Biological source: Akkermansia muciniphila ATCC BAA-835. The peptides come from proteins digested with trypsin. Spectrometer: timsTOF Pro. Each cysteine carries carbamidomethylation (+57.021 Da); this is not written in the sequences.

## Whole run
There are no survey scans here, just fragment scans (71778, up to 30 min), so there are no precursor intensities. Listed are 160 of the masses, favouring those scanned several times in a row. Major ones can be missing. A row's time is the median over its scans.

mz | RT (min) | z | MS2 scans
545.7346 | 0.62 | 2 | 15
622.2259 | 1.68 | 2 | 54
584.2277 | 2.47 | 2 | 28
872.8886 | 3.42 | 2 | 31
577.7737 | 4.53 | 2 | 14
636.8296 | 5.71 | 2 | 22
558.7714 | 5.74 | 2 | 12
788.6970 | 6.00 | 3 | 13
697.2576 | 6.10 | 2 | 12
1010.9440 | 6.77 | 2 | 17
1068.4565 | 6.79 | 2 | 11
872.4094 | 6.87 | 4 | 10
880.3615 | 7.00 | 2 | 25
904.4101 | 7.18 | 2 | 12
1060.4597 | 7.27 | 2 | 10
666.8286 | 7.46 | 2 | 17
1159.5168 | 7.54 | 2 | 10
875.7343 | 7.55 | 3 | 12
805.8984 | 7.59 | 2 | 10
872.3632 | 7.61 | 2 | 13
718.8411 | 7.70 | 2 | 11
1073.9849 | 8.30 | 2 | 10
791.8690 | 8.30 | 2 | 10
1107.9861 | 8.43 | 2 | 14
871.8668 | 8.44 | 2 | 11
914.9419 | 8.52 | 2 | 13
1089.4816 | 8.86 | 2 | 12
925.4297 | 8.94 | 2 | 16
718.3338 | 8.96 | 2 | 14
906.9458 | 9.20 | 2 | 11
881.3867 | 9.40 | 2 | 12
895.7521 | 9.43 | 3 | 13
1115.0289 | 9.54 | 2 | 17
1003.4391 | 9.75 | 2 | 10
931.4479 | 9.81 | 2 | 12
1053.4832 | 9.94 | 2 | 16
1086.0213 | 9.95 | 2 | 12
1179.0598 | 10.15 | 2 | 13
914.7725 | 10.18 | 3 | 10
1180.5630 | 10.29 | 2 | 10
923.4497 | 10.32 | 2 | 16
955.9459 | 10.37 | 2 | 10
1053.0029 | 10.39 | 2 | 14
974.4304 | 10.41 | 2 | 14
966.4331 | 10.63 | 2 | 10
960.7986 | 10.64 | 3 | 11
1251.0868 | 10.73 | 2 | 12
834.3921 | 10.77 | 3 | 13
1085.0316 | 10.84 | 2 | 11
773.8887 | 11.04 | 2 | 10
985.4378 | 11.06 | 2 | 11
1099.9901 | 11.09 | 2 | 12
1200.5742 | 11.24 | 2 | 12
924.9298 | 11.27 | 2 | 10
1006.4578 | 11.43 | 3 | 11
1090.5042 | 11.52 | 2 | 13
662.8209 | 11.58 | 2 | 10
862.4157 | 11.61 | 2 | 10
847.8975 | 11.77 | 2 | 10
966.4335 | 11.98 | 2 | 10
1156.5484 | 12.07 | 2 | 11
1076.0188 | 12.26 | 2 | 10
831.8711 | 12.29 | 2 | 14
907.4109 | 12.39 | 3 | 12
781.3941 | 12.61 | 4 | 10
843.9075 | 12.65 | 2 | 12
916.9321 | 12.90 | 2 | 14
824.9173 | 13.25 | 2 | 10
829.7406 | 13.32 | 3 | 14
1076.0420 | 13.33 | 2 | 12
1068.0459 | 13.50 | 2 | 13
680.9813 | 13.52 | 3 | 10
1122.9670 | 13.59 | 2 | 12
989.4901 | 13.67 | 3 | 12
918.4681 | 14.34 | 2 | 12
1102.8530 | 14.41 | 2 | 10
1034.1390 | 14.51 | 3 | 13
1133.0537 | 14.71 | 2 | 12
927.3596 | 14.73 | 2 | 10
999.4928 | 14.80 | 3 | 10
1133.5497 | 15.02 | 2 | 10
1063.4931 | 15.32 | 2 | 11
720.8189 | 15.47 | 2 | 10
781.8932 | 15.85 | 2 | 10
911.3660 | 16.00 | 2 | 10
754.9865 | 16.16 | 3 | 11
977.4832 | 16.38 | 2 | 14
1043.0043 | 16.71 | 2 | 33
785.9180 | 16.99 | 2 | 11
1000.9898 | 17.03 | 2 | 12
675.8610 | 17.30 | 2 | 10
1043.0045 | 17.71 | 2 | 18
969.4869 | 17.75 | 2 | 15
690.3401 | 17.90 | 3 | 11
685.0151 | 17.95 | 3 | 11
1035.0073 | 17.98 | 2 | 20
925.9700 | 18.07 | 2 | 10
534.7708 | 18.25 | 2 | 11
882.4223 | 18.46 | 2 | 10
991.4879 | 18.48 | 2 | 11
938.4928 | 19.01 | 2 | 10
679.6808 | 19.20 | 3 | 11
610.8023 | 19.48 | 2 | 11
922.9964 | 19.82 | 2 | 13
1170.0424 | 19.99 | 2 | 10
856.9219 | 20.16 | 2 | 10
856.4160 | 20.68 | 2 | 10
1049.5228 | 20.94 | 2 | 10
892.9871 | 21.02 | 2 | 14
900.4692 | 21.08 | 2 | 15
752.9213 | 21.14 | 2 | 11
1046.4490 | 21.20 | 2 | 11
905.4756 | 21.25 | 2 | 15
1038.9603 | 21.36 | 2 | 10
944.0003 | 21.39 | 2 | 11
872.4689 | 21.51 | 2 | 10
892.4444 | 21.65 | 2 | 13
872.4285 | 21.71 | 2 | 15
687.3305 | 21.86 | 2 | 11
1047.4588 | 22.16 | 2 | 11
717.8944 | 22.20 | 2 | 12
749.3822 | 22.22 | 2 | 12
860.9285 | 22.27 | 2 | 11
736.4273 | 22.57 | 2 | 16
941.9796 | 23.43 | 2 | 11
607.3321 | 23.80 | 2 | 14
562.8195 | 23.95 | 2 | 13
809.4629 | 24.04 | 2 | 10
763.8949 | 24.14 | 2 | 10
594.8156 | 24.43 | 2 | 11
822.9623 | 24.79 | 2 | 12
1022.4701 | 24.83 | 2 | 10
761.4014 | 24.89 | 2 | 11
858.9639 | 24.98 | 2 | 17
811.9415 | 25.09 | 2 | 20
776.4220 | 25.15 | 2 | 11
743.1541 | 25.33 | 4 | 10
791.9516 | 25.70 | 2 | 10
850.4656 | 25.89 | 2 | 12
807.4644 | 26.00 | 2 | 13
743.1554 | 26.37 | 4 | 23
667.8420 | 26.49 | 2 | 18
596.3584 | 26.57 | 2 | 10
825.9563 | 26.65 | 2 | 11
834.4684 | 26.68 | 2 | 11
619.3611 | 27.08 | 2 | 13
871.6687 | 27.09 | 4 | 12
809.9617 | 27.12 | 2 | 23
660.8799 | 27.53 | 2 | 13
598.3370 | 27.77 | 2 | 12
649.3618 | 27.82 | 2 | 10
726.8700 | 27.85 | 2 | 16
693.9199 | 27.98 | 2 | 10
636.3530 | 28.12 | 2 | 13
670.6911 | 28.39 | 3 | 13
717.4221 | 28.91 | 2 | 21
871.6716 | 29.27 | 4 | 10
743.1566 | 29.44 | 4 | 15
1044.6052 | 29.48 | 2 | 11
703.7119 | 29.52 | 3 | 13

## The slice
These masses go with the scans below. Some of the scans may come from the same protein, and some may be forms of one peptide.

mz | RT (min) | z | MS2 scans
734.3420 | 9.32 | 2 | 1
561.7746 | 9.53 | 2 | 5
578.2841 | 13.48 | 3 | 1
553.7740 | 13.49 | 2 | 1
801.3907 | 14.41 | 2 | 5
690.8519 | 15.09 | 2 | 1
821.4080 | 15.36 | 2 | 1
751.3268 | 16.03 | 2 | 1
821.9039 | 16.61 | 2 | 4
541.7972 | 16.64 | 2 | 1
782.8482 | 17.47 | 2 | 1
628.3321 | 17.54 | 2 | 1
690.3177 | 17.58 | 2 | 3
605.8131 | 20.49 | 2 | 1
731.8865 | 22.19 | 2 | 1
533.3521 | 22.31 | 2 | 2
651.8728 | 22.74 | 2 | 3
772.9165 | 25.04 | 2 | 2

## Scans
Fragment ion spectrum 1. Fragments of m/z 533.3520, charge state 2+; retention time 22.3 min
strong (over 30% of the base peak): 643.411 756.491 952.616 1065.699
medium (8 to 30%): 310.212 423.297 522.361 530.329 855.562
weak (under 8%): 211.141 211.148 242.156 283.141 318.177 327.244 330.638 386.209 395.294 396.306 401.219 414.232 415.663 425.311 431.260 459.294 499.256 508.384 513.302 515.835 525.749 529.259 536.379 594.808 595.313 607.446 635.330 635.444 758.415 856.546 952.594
Likeliest peptide: LPVLLVIGNK [almost certain]
Peak annotations: 318.177 [y3], 431.260 [y4], 530.329 [y5], 643.411 [y6], 756.491 [y7], 855.562 [y8], 952.616 [y9], 211.141 [b2], 310.212 [b3], 423.297 [b4], 536.379 [b5], 635.444 [b6], 414.232 [y4-17], 513.302 [y5-17], 508.384 [a5], 1065.699 [prec], 425.311 [int. VLLV], 522.361 [int. PVLLV]

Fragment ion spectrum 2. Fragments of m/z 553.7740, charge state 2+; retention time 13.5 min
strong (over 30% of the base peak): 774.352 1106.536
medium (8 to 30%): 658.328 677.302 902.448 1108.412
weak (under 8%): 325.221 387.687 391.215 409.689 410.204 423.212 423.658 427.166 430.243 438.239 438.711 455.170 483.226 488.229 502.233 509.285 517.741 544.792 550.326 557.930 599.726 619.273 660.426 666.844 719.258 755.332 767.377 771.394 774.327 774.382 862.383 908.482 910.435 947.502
Likeliest peptide: GFKPVACGDR [about even]
Peak annotations: 677.302 [y6], 774.352 [y7], 902.448 [y8], 430.243 [b4], 1106.536 [prec], 325.221 [int. KPV]

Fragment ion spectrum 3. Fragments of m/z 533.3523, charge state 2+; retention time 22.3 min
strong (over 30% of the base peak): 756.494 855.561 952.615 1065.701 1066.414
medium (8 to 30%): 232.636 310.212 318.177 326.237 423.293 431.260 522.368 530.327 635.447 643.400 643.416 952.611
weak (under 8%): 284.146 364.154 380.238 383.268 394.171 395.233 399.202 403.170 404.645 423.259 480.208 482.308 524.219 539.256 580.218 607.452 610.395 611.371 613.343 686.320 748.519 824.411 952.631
The same precursor as scan 1 and at about the same time. Shared peaks include that scan's b6, y3, y4, y5, y6, y7, y8 and y9.
Likeliest peptide: LPVLLVIGNK [almost certain]
Peak annotations: 318.177 [y3], 431.260 [y4], 530.327 [y5], 643.416 [y6], 756.494 [y7], 855.561 [y8], 952.615 [y9], 310.212 [b3], 423.293 [b4], 635.447 [b6], 607.452 [a6], 1065.701 [prec]

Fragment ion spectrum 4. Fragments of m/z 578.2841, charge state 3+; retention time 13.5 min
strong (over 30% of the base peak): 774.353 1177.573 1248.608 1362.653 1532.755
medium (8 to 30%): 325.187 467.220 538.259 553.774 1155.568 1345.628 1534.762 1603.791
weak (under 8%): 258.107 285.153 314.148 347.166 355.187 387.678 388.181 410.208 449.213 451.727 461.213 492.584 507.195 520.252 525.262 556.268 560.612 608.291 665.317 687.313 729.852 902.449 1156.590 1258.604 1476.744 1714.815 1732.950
Likeliest peptide: EAGINAAGFKPVACGDR [almost certain]
Peak annotations: 347.166 [y3], 507.195 [y4], 774.353 [y7], 387.678 [y7^2], 902.449 [y8], 451.727 [y8^2], 525.262 [y9^2], 553.774 [y10^2], 1177.573 [y11], 1248.608 [y12], 1362.653 [y13], 492.584 [y14^3], 1532.755 [y15], 1603.791 [y16], 258.107 [b3], 556.268 [b6], 1345.628 [y13-17], 729.852 [y14-17^2], 467.220 [b5-18], 538.259 [b6-18], 285.153 [int. GIN]

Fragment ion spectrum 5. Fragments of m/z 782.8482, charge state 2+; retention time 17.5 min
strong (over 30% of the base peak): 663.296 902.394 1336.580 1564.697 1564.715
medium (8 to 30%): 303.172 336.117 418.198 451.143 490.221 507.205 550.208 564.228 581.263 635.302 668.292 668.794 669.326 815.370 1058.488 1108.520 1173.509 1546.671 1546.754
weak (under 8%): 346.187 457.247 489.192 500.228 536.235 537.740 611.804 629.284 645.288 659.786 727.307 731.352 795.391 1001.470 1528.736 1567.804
Likeliest peptide: LDYDGVSFSYDGAR [almost certain]
Peak annotations: 303.172 [y3], 418.198 [y4], 581.263 [y5], 668.292 [y6], 815.370 [y7], 902.394 [y8], 1001.470 [y9], 1058.488 [y10], 1173.509 [y11], 1336.580 [y12], 668.794 [y12^2], 507.205 [b4], 564.228 [b5], 663.296 [b6], 659.786 [y12-18^2], 489.192 [b4-18], 645.288 [b6-18], 536.235 [a5], 635.302 [a6], 336.117 [int. YDG], 451.143 [int. DYDG]

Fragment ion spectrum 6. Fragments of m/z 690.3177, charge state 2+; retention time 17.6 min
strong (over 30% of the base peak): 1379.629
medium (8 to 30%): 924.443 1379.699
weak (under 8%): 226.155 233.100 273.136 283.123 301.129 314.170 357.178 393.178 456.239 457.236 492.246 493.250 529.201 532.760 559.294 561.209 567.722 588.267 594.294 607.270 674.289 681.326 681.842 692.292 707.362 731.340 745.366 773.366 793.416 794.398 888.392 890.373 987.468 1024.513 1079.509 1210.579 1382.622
Likeliest peptide: HYMELVDVMDK [almost certain]
Peak annotations: 393.178 [y3], 492.246 [y4], 607.270 [y5], 1079.509 [y9], 301.129 [b2], 561.209 [b4], 674.289 [b5], 773.366 [b6], 888.392 [b7], 987.468 [b8], 283.123 [b2-18], 273.136 [a2], 745.366 [a6], 681.326 [prec-18^2], 1379.629 [prec]

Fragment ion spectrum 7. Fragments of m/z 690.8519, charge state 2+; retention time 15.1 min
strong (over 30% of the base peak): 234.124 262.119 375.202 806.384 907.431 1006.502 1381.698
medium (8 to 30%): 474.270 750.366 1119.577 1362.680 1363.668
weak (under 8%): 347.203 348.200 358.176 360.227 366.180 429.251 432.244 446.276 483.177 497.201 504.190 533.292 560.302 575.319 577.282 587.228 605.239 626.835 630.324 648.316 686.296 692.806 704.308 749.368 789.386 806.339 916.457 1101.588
Likeliest peptide: NFIVTGTDTEVGK [almost certain]
Peak annotations: 432.244 [y4], 533.292 [y5], 648.316 [y6], 749.368 [y7], 806.384 [y8], 907.431 [y9], 1006.502 [y10], 1119.577 [y11], 560.302 [y11^2], 262.119 [b2], 375.202 [b3], 474.270 [b4], 575.319 [b5], 366.180 [y7-18^2], 1101.588 [y11-18], 358.176 [b3-17], 234.124 [a2], 347.203 [a3], 446.276 [a4], 360.227 [int. FIV]

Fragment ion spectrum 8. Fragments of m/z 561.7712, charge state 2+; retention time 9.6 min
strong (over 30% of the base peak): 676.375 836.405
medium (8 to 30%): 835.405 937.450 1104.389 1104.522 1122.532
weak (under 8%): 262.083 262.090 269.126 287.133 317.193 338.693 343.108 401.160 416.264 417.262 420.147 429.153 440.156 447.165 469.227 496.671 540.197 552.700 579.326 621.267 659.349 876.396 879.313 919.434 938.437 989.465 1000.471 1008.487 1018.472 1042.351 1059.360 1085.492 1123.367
Likeliest peptide: NATCPYVAAR [almost certain]
Peak annotations: 317.193 [y3], 416.264 [y4], 579.326 [y5], 676.375 [y6], 338.693 [y6^2], 836.405 [y7], 937.450 [y8], 469.227 [y8^2], 1008.487 [y9], 287.133 [b3], 447.165 [b4], 659.349 [y6-17], 919.434 [y8-18], 269.126 [b3-18], 429.153 [b4-18], 1122.532 [prec], 262.083 [int. TC]

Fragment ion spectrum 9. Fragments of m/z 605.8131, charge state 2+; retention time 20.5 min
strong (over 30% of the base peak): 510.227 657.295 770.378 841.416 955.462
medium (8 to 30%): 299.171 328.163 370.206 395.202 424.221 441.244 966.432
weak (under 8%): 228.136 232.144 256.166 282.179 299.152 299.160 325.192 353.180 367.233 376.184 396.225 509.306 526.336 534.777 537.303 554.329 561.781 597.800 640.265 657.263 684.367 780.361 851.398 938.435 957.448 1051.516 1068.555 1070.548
Likeliest peptide: AALNALFDYGR [highly likely]
Peak annotations: 232.144 [y2], 395.202 [y3], 510.227 [y4], 657.295 [y5], 770.378 [y6], 841.416 [y7], 955.462 [y8], 1068.555 [y9], 534.777 [y9^2], 256.166 [b3], 370.206 [b4], 441.244 [b5], 554.329 [b6], 640.265 [y5-17], 938.435 [y8-17], 1051.516 [y9-17], 561.781 [y10-17^2], 353.180 [b4-17], 424.221 [b5-17], 537.303 [b6-17], 684.367 [b7-17], 526.336 [a6], 299.171 [int. ALN], 376.184 [int. LFD]

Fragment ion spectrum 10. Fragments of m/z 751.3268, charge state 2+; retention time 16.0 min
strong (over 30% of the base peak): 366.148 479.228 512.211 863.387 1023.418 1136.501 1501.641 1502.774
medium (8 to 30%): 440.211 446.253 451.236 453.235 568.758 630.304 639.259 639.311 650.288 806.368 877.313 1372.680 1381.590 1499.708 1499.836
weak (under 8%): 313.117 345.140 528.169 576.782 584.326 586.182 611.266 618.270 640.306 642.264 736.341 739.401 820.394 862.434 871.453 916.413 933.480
Likeliest peptide: MAYICGNDMEGLK [almost certain]
Peak annotations: 446.253 [y4], 806.368 [y7], 863.387 [y8], 1023.418 [y9], 512.211 [y9^2], 1136.501 [y10], 568.758 [y10^2], 650.288 [y11^2], 366.148 [b3], 479.228 [b4], 639.259 [b5], 451.236 [a4], 611.266 [a5], 1501.641 [prec]

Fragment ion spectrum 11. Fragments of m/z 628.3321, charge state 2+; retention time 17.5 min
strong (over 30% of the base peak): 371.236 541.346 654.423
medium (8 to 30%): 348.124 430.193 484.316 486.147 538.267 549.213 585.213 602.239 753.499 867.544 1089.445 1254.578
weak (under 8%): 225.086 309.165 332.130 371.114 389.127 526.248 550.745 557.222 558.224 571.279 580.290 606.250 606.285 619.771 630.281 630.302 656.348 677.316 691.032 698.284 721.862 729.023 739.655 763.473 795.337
Likeliest peptide: GDTDNVIGLPVR [almost certain]
Peak annotations: 371.236 [y3], 484.316 [y4], 541.346 [y5], 654.423 [y6], 753.499 [y7], 867.544 [y8], 389.127 [b4], 602.239 [b6], 371.114 [b4-18], 486.147 [b5-17], 585.213 [b6-17], 698.284 [b7-17], 430.193 [int. TDNV]

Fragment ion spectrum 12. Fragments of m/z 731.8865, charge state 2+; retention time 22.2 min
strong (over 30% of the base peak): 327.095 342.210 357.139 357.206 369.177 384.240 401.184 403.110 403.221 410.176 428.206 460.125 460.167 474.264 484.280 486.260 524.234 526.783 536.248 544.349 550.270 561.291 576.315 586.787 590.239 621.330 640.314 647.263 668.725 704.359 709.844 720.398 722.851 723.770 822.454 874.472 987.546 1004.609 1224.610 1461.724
Likeliest peptide: GLECLGIVFNNVK [highly likely]
Peak annotations: 474.264 [y4], 621.330 [y5], 720.398 [y6]

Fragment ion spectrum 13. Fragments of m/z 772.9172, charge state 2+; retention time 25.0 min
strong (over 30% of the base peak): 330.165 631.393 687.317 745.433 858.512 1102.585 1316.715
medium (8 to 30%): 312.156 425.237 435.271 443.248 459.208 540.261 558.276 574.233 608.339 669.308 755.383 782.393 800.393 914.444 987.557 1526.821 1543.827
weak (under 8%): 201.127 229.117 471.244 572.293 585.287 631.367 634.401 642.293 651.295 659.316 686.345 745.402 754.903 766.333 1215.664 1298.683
Likeliest peptide: DLTLDELNPVFLR [almost certain]
Peak annotations: 435.271 [y3], 631.393 [y5], 745.433 [y6], 858.512 [y7], 987.557 [y8], 1102.585 [y9], 1215.664 [y10], 608.339 [y10^2], 1316.715 [y11], 229.117 [b2], 330.165 [b3], 443.248 [b4], 558.276 [b5], 687.317 [b6], 800.393 [b7], 914.444 [b8], 312.156 [b3-18], 425.237 [b4-18], 540.261 [b5-18], 669.308 [b6-18], 782.393 [b7-18], 459.208 [int. TLDE], 471.244 [int. LDEL]

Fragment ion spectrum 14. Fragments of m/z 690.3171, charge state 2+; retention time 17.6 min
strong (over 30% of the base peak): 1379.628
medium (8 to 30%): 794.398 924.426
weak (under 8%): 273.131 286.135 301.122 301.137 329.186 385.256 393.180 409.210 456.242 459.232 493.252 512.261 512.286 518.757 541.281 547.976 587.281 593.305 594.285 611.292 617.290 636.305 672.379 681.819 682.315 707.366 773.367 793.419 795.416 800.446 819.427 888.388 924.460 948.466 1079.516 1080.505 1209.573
Same precursor as scan 6 and at about the same time. Recurring here: scan 6's b6, b7, y3 and y9.
Likeliest peptide: HYMELVDVMDK [highly likely]
Peak annotations: 393.180 [y3], 819.427 [y7], 948.466 [y8], 1079.516 [y9], 773.367 [b6], 888.388 [b7], 273.131 [a2], 681.819 [prec-17^2], 1379.628 [prec], 682.315 [prec-17^2+i]
Apparently also in the isolation window: AVGEVMSIGQNFK, 2+, precursor 690.35. Ions: 456.242 [b5], 587.281 [b6], 593.305 [y5], 793.419 [y7], 924.460 [y8]

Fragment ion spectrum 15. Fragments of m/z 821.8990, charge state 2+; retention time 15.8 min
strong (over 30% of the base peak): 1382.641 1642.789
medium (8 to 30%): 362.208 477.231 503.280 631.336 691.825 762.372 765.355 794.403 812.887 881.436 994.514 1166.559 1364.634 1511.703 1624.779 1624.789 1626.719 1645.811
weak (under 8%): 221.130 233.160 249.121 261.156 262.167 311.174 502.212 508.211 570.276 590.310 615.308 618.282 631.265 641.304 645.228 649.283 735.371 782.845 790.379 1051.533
Likeliest peptide: IFTDN(+0.98)GISYQAEGVK [almost certain]
Peak annotations: 503.280 [y5], 631.336 [y6], 794.403 [y7], 881.436 [y8], 994.514 [y9], 1051.533 [y10], 1166.559 [y11], 641.304 [y12^2], 1382.641 [y13], 691.825 [y13^2], 765.355 [y14^2], 261.156 [b2], 362.208 [b3], 477.231 [b4], 649.283 [b6], 762.372 [b7], 1364.634 [y13-18], 1511.703 [y14-18], 631.265 [b6-18], 812.887 [prec-18^2], 1642.789 [prec], 221.130 [int. FT-28], 249.121 [int. FT]

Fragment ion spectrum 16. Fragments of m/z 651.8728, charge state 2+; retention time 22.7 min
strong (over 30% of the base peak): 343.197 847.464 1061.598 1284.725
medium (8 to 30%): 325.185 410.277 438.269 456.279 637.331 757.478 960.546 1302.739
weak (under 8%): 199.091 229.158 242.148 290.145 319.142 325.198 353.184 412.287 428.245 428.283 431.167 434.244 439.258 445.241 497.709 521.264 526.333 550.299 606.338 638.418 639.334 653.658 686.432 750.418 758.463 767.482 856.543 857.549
Likeliest peptide: LQTLPLSFIDR [almost certain]
Peak annotations: 290.145 [y2], 550.299 [y4], 637.331 [y5], 750.418 [y6], 847.464 [y7], 960.546 [y8], 1061.598 [y9], 242.148 [b2], 343.197 [b3], 456.279 [b4], 325.185 [b3-18], 438.269 [b4-18], 439.258 [b4-17], 428.283 [a4], 1302.739 [prec], 445.241 [int. PLSF]

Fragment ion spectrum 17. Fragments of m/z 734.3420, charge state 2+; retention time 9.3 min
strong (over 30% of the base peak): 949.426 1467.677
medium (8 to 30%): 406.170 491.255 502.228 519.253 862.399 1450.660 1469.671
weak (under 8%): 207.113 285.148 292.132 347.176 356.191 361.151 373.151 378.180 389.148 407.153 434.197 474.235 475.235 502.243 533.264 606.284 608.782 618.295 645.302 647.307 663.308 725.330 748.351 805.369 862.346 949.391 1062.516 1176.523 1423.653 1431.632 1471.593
Likeliest peptide: YAGNISGGTNVSGDR [almost certain]
Peak annotations: 434.197 [y4], 533.264 [y5], 647.307 [y6], 748.351 [y7], 805.369 [y8], 862.399 [y9], 949.426 [y10], 1062.516 [y11], 292.132 [b3], 406.170 [b4], 519.253 [b5], 606.284 [b6], 663.308 [b7], 608.782 [y13-17^2], 389.148 [b4-17], 502.228 [b5-17], 645.302 [b7-18], 207.113 [a2], 491.255 [a5], 725.330 [prec-18^2], 1467.677 [prec], 356.191 [int. AGNI]

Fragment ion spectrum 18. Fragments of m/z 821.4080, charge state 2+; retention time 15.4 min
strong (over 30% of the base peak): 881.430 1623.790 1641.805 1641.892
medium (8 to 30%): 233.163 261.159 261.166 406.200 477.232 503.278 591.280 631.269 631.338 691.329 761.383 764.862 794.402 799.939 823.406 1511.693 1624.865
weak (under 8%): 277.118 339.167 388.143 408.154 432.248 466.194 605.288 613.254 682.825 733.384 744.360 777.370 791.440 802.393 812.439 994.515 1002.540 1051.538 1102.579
Against scan 15, this peptide measures about 0.98 Da lighter. Recurring here: scan 15's b2, b4, y5, y6, y7, y8, y9 and y10. Moved by the same mass, divided by the ion's charge: scan 15's b7 to 761.383, y13^2 to 691.329, y14^2 to 764.862.
Likeliest peptide: IFTDNGISYQAEGVK [almost certain]
Peak annotations: 432.248 [y4], 503.278 [y5], 631.338 [y6], 794.402 [y7], 881.430 [y8], 994.515 [y9], 1051.538 [y10], 691.329 [y13^2], 764.862 [y14^2], 261.159 [b2], 477.232 [b4], 591.280 [b5], 761.383 [b7], 777.370 [y7-17], 682.825 [y13-17^2], 1511.693 [y14-17], 631.269 [b6-17], 744.360 [b7-17], 233.163 [a2], 733.384 [a7], 1641.805 [prec], 388.143 [int. TDNG]

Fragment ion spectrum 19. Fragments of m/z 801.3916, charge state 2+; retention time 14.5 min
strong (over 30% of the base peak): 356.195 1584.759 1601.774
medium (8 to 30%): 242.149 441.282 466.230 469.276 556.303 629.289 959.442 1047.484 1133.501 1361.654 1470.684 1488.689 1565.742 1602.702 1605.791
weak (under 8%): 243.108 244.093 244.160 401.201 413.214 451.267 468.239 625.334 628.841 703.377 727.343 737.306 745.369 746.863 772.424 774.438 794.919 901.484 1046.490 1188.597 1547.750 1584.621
Likeliest peptide: IQNLSSGTTAYGFDK [almost certain]
Peak annotations: 466.230 [y4], 629.289 [y5], 959.442 [y9], 1046.490 [y10], 1133.501 [y11], 1488.689 [y14], 242.149 [b2], 356.195 [b3], 469.276 [b4], 556.303 [b5], 1470.684 [y14-18], 451.267 [b4-18], 625.334 [b6-18], 441.282 [a4], 1601.774 [prec]

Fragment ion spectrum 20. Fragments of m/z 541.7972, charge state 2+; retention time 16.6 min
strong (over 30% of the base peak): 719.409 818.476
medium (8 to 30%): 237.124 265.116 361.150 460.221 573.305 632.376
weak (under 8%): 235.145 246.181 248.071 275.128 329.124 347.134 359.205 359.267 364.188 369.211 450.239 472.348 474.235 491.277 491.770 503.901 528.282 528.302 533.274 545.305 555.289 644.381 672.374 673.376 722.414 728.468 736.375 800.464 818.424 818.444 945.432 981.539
Likeliest peptide: TYVSCLIVK [almost certain]
Peak annotations: 246.181 [y2], 359.267 [y3], 472.348 [y4], 632.376 [y5], 719.409 [y6], 818.476 [y7], 981.539 [y8], 491.277 [y8^2], 265.116 [b2], 364.188 [b3], 800.464 [y7-18], 237.124 [a2], 248.071 [int. SC], 329.124 [int. VSC-18], 347.134 [int. VSC], 361.150 [int. SCL], 460.221 [int. VSCL], 474.235 [int. SCLI]

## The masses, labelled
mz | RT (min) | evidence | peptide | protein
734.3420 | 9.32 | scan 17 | YAGNISGGTNVSGDR | SGNH hydrolase-type esterase domain-containing protein (B2UP84)
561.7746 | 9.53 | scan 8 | NATCPYVAAR | bioD
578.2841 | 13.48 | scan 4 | EAGINAAGFKPVACGDR | bioD
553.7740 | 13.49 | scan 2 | GFKPVACGDR (uncertain) | bioD, if the peptide is right
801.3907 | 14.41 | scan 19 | IQNLSSGTTAYGFDK | SGNH hydrolase-type esterase domain-containing protein (B2UP84)
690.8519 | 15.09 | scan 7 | NFIVTGTDTEVGK | bioD
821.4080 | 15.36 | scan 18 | IFTDNGISYQAEGVK | SGNH hydrolase-type esterase domain-containing protein (B2UP84)
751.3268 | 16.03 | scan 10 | MAYICGNDMEGLK | SGNH hydrolase-type esterase domain-containing protein (B2UP84)
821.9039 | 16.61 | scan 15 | IFTDN(+0.98)GISYQAEGVK | SGNH hydrolase-type esterase domain-containing protein (B2UP84)
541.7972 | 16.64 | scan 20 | TYVSCLIVK | bioD
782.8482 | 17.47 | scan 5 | LDYDGVSFSYDGAR | ABC transporter related (B2ULV6)
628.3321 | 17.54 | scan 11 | GDTDNVIGLPVR | Amuc_0586
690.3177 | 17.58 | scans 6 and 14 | HYMELVDVMDK | Amuc_0586
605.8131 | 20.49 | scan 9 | AALNALFDYGR | -
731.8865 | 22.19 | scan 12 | GLECLGIVFNNVK | bioD
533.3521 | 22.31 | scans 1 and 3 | LPVLLVIGNK | bioD
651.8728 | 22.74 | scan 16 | LQTLPLSFIDR | ABC transporter related (B2ULV6)
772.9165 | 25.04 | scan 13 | DLTLDELNPVFLR | bioD

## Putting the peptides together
- Scans 1, 3, 4, 7, 8, 12, 13 and 20: 7 peptides of ATP-dependent dethiobiotin synthetase BioD (bioD, B2UNC5). These scans cover residues 3-24, 28-44, 57-79, 131-140 and 158-170 of its 213 residues. Scan 2 may belong here too.
- Scans 5 and 16: 2 peptides of ABC transporter related (Amuc_0156, B2ULV6). These scans cover residues 120-130 and 357-370 of its 594 residues.
- Scans 6, 11 and 14: 2 peptides of dTTP/UTP pyrophosphatase (Amuc_0586, B2UPE6). These scans cover residues 136-146 and 165-176 of its 189 residues.
- Scans 10, 15, 17, 18 and 19: 4 peptides of SGNH hydrolase-type esterase domain-containing protein (Amuc_2045, B2UP84). These scans cover residues 74-88, 446-458 and 833-862 of its 1018 residues.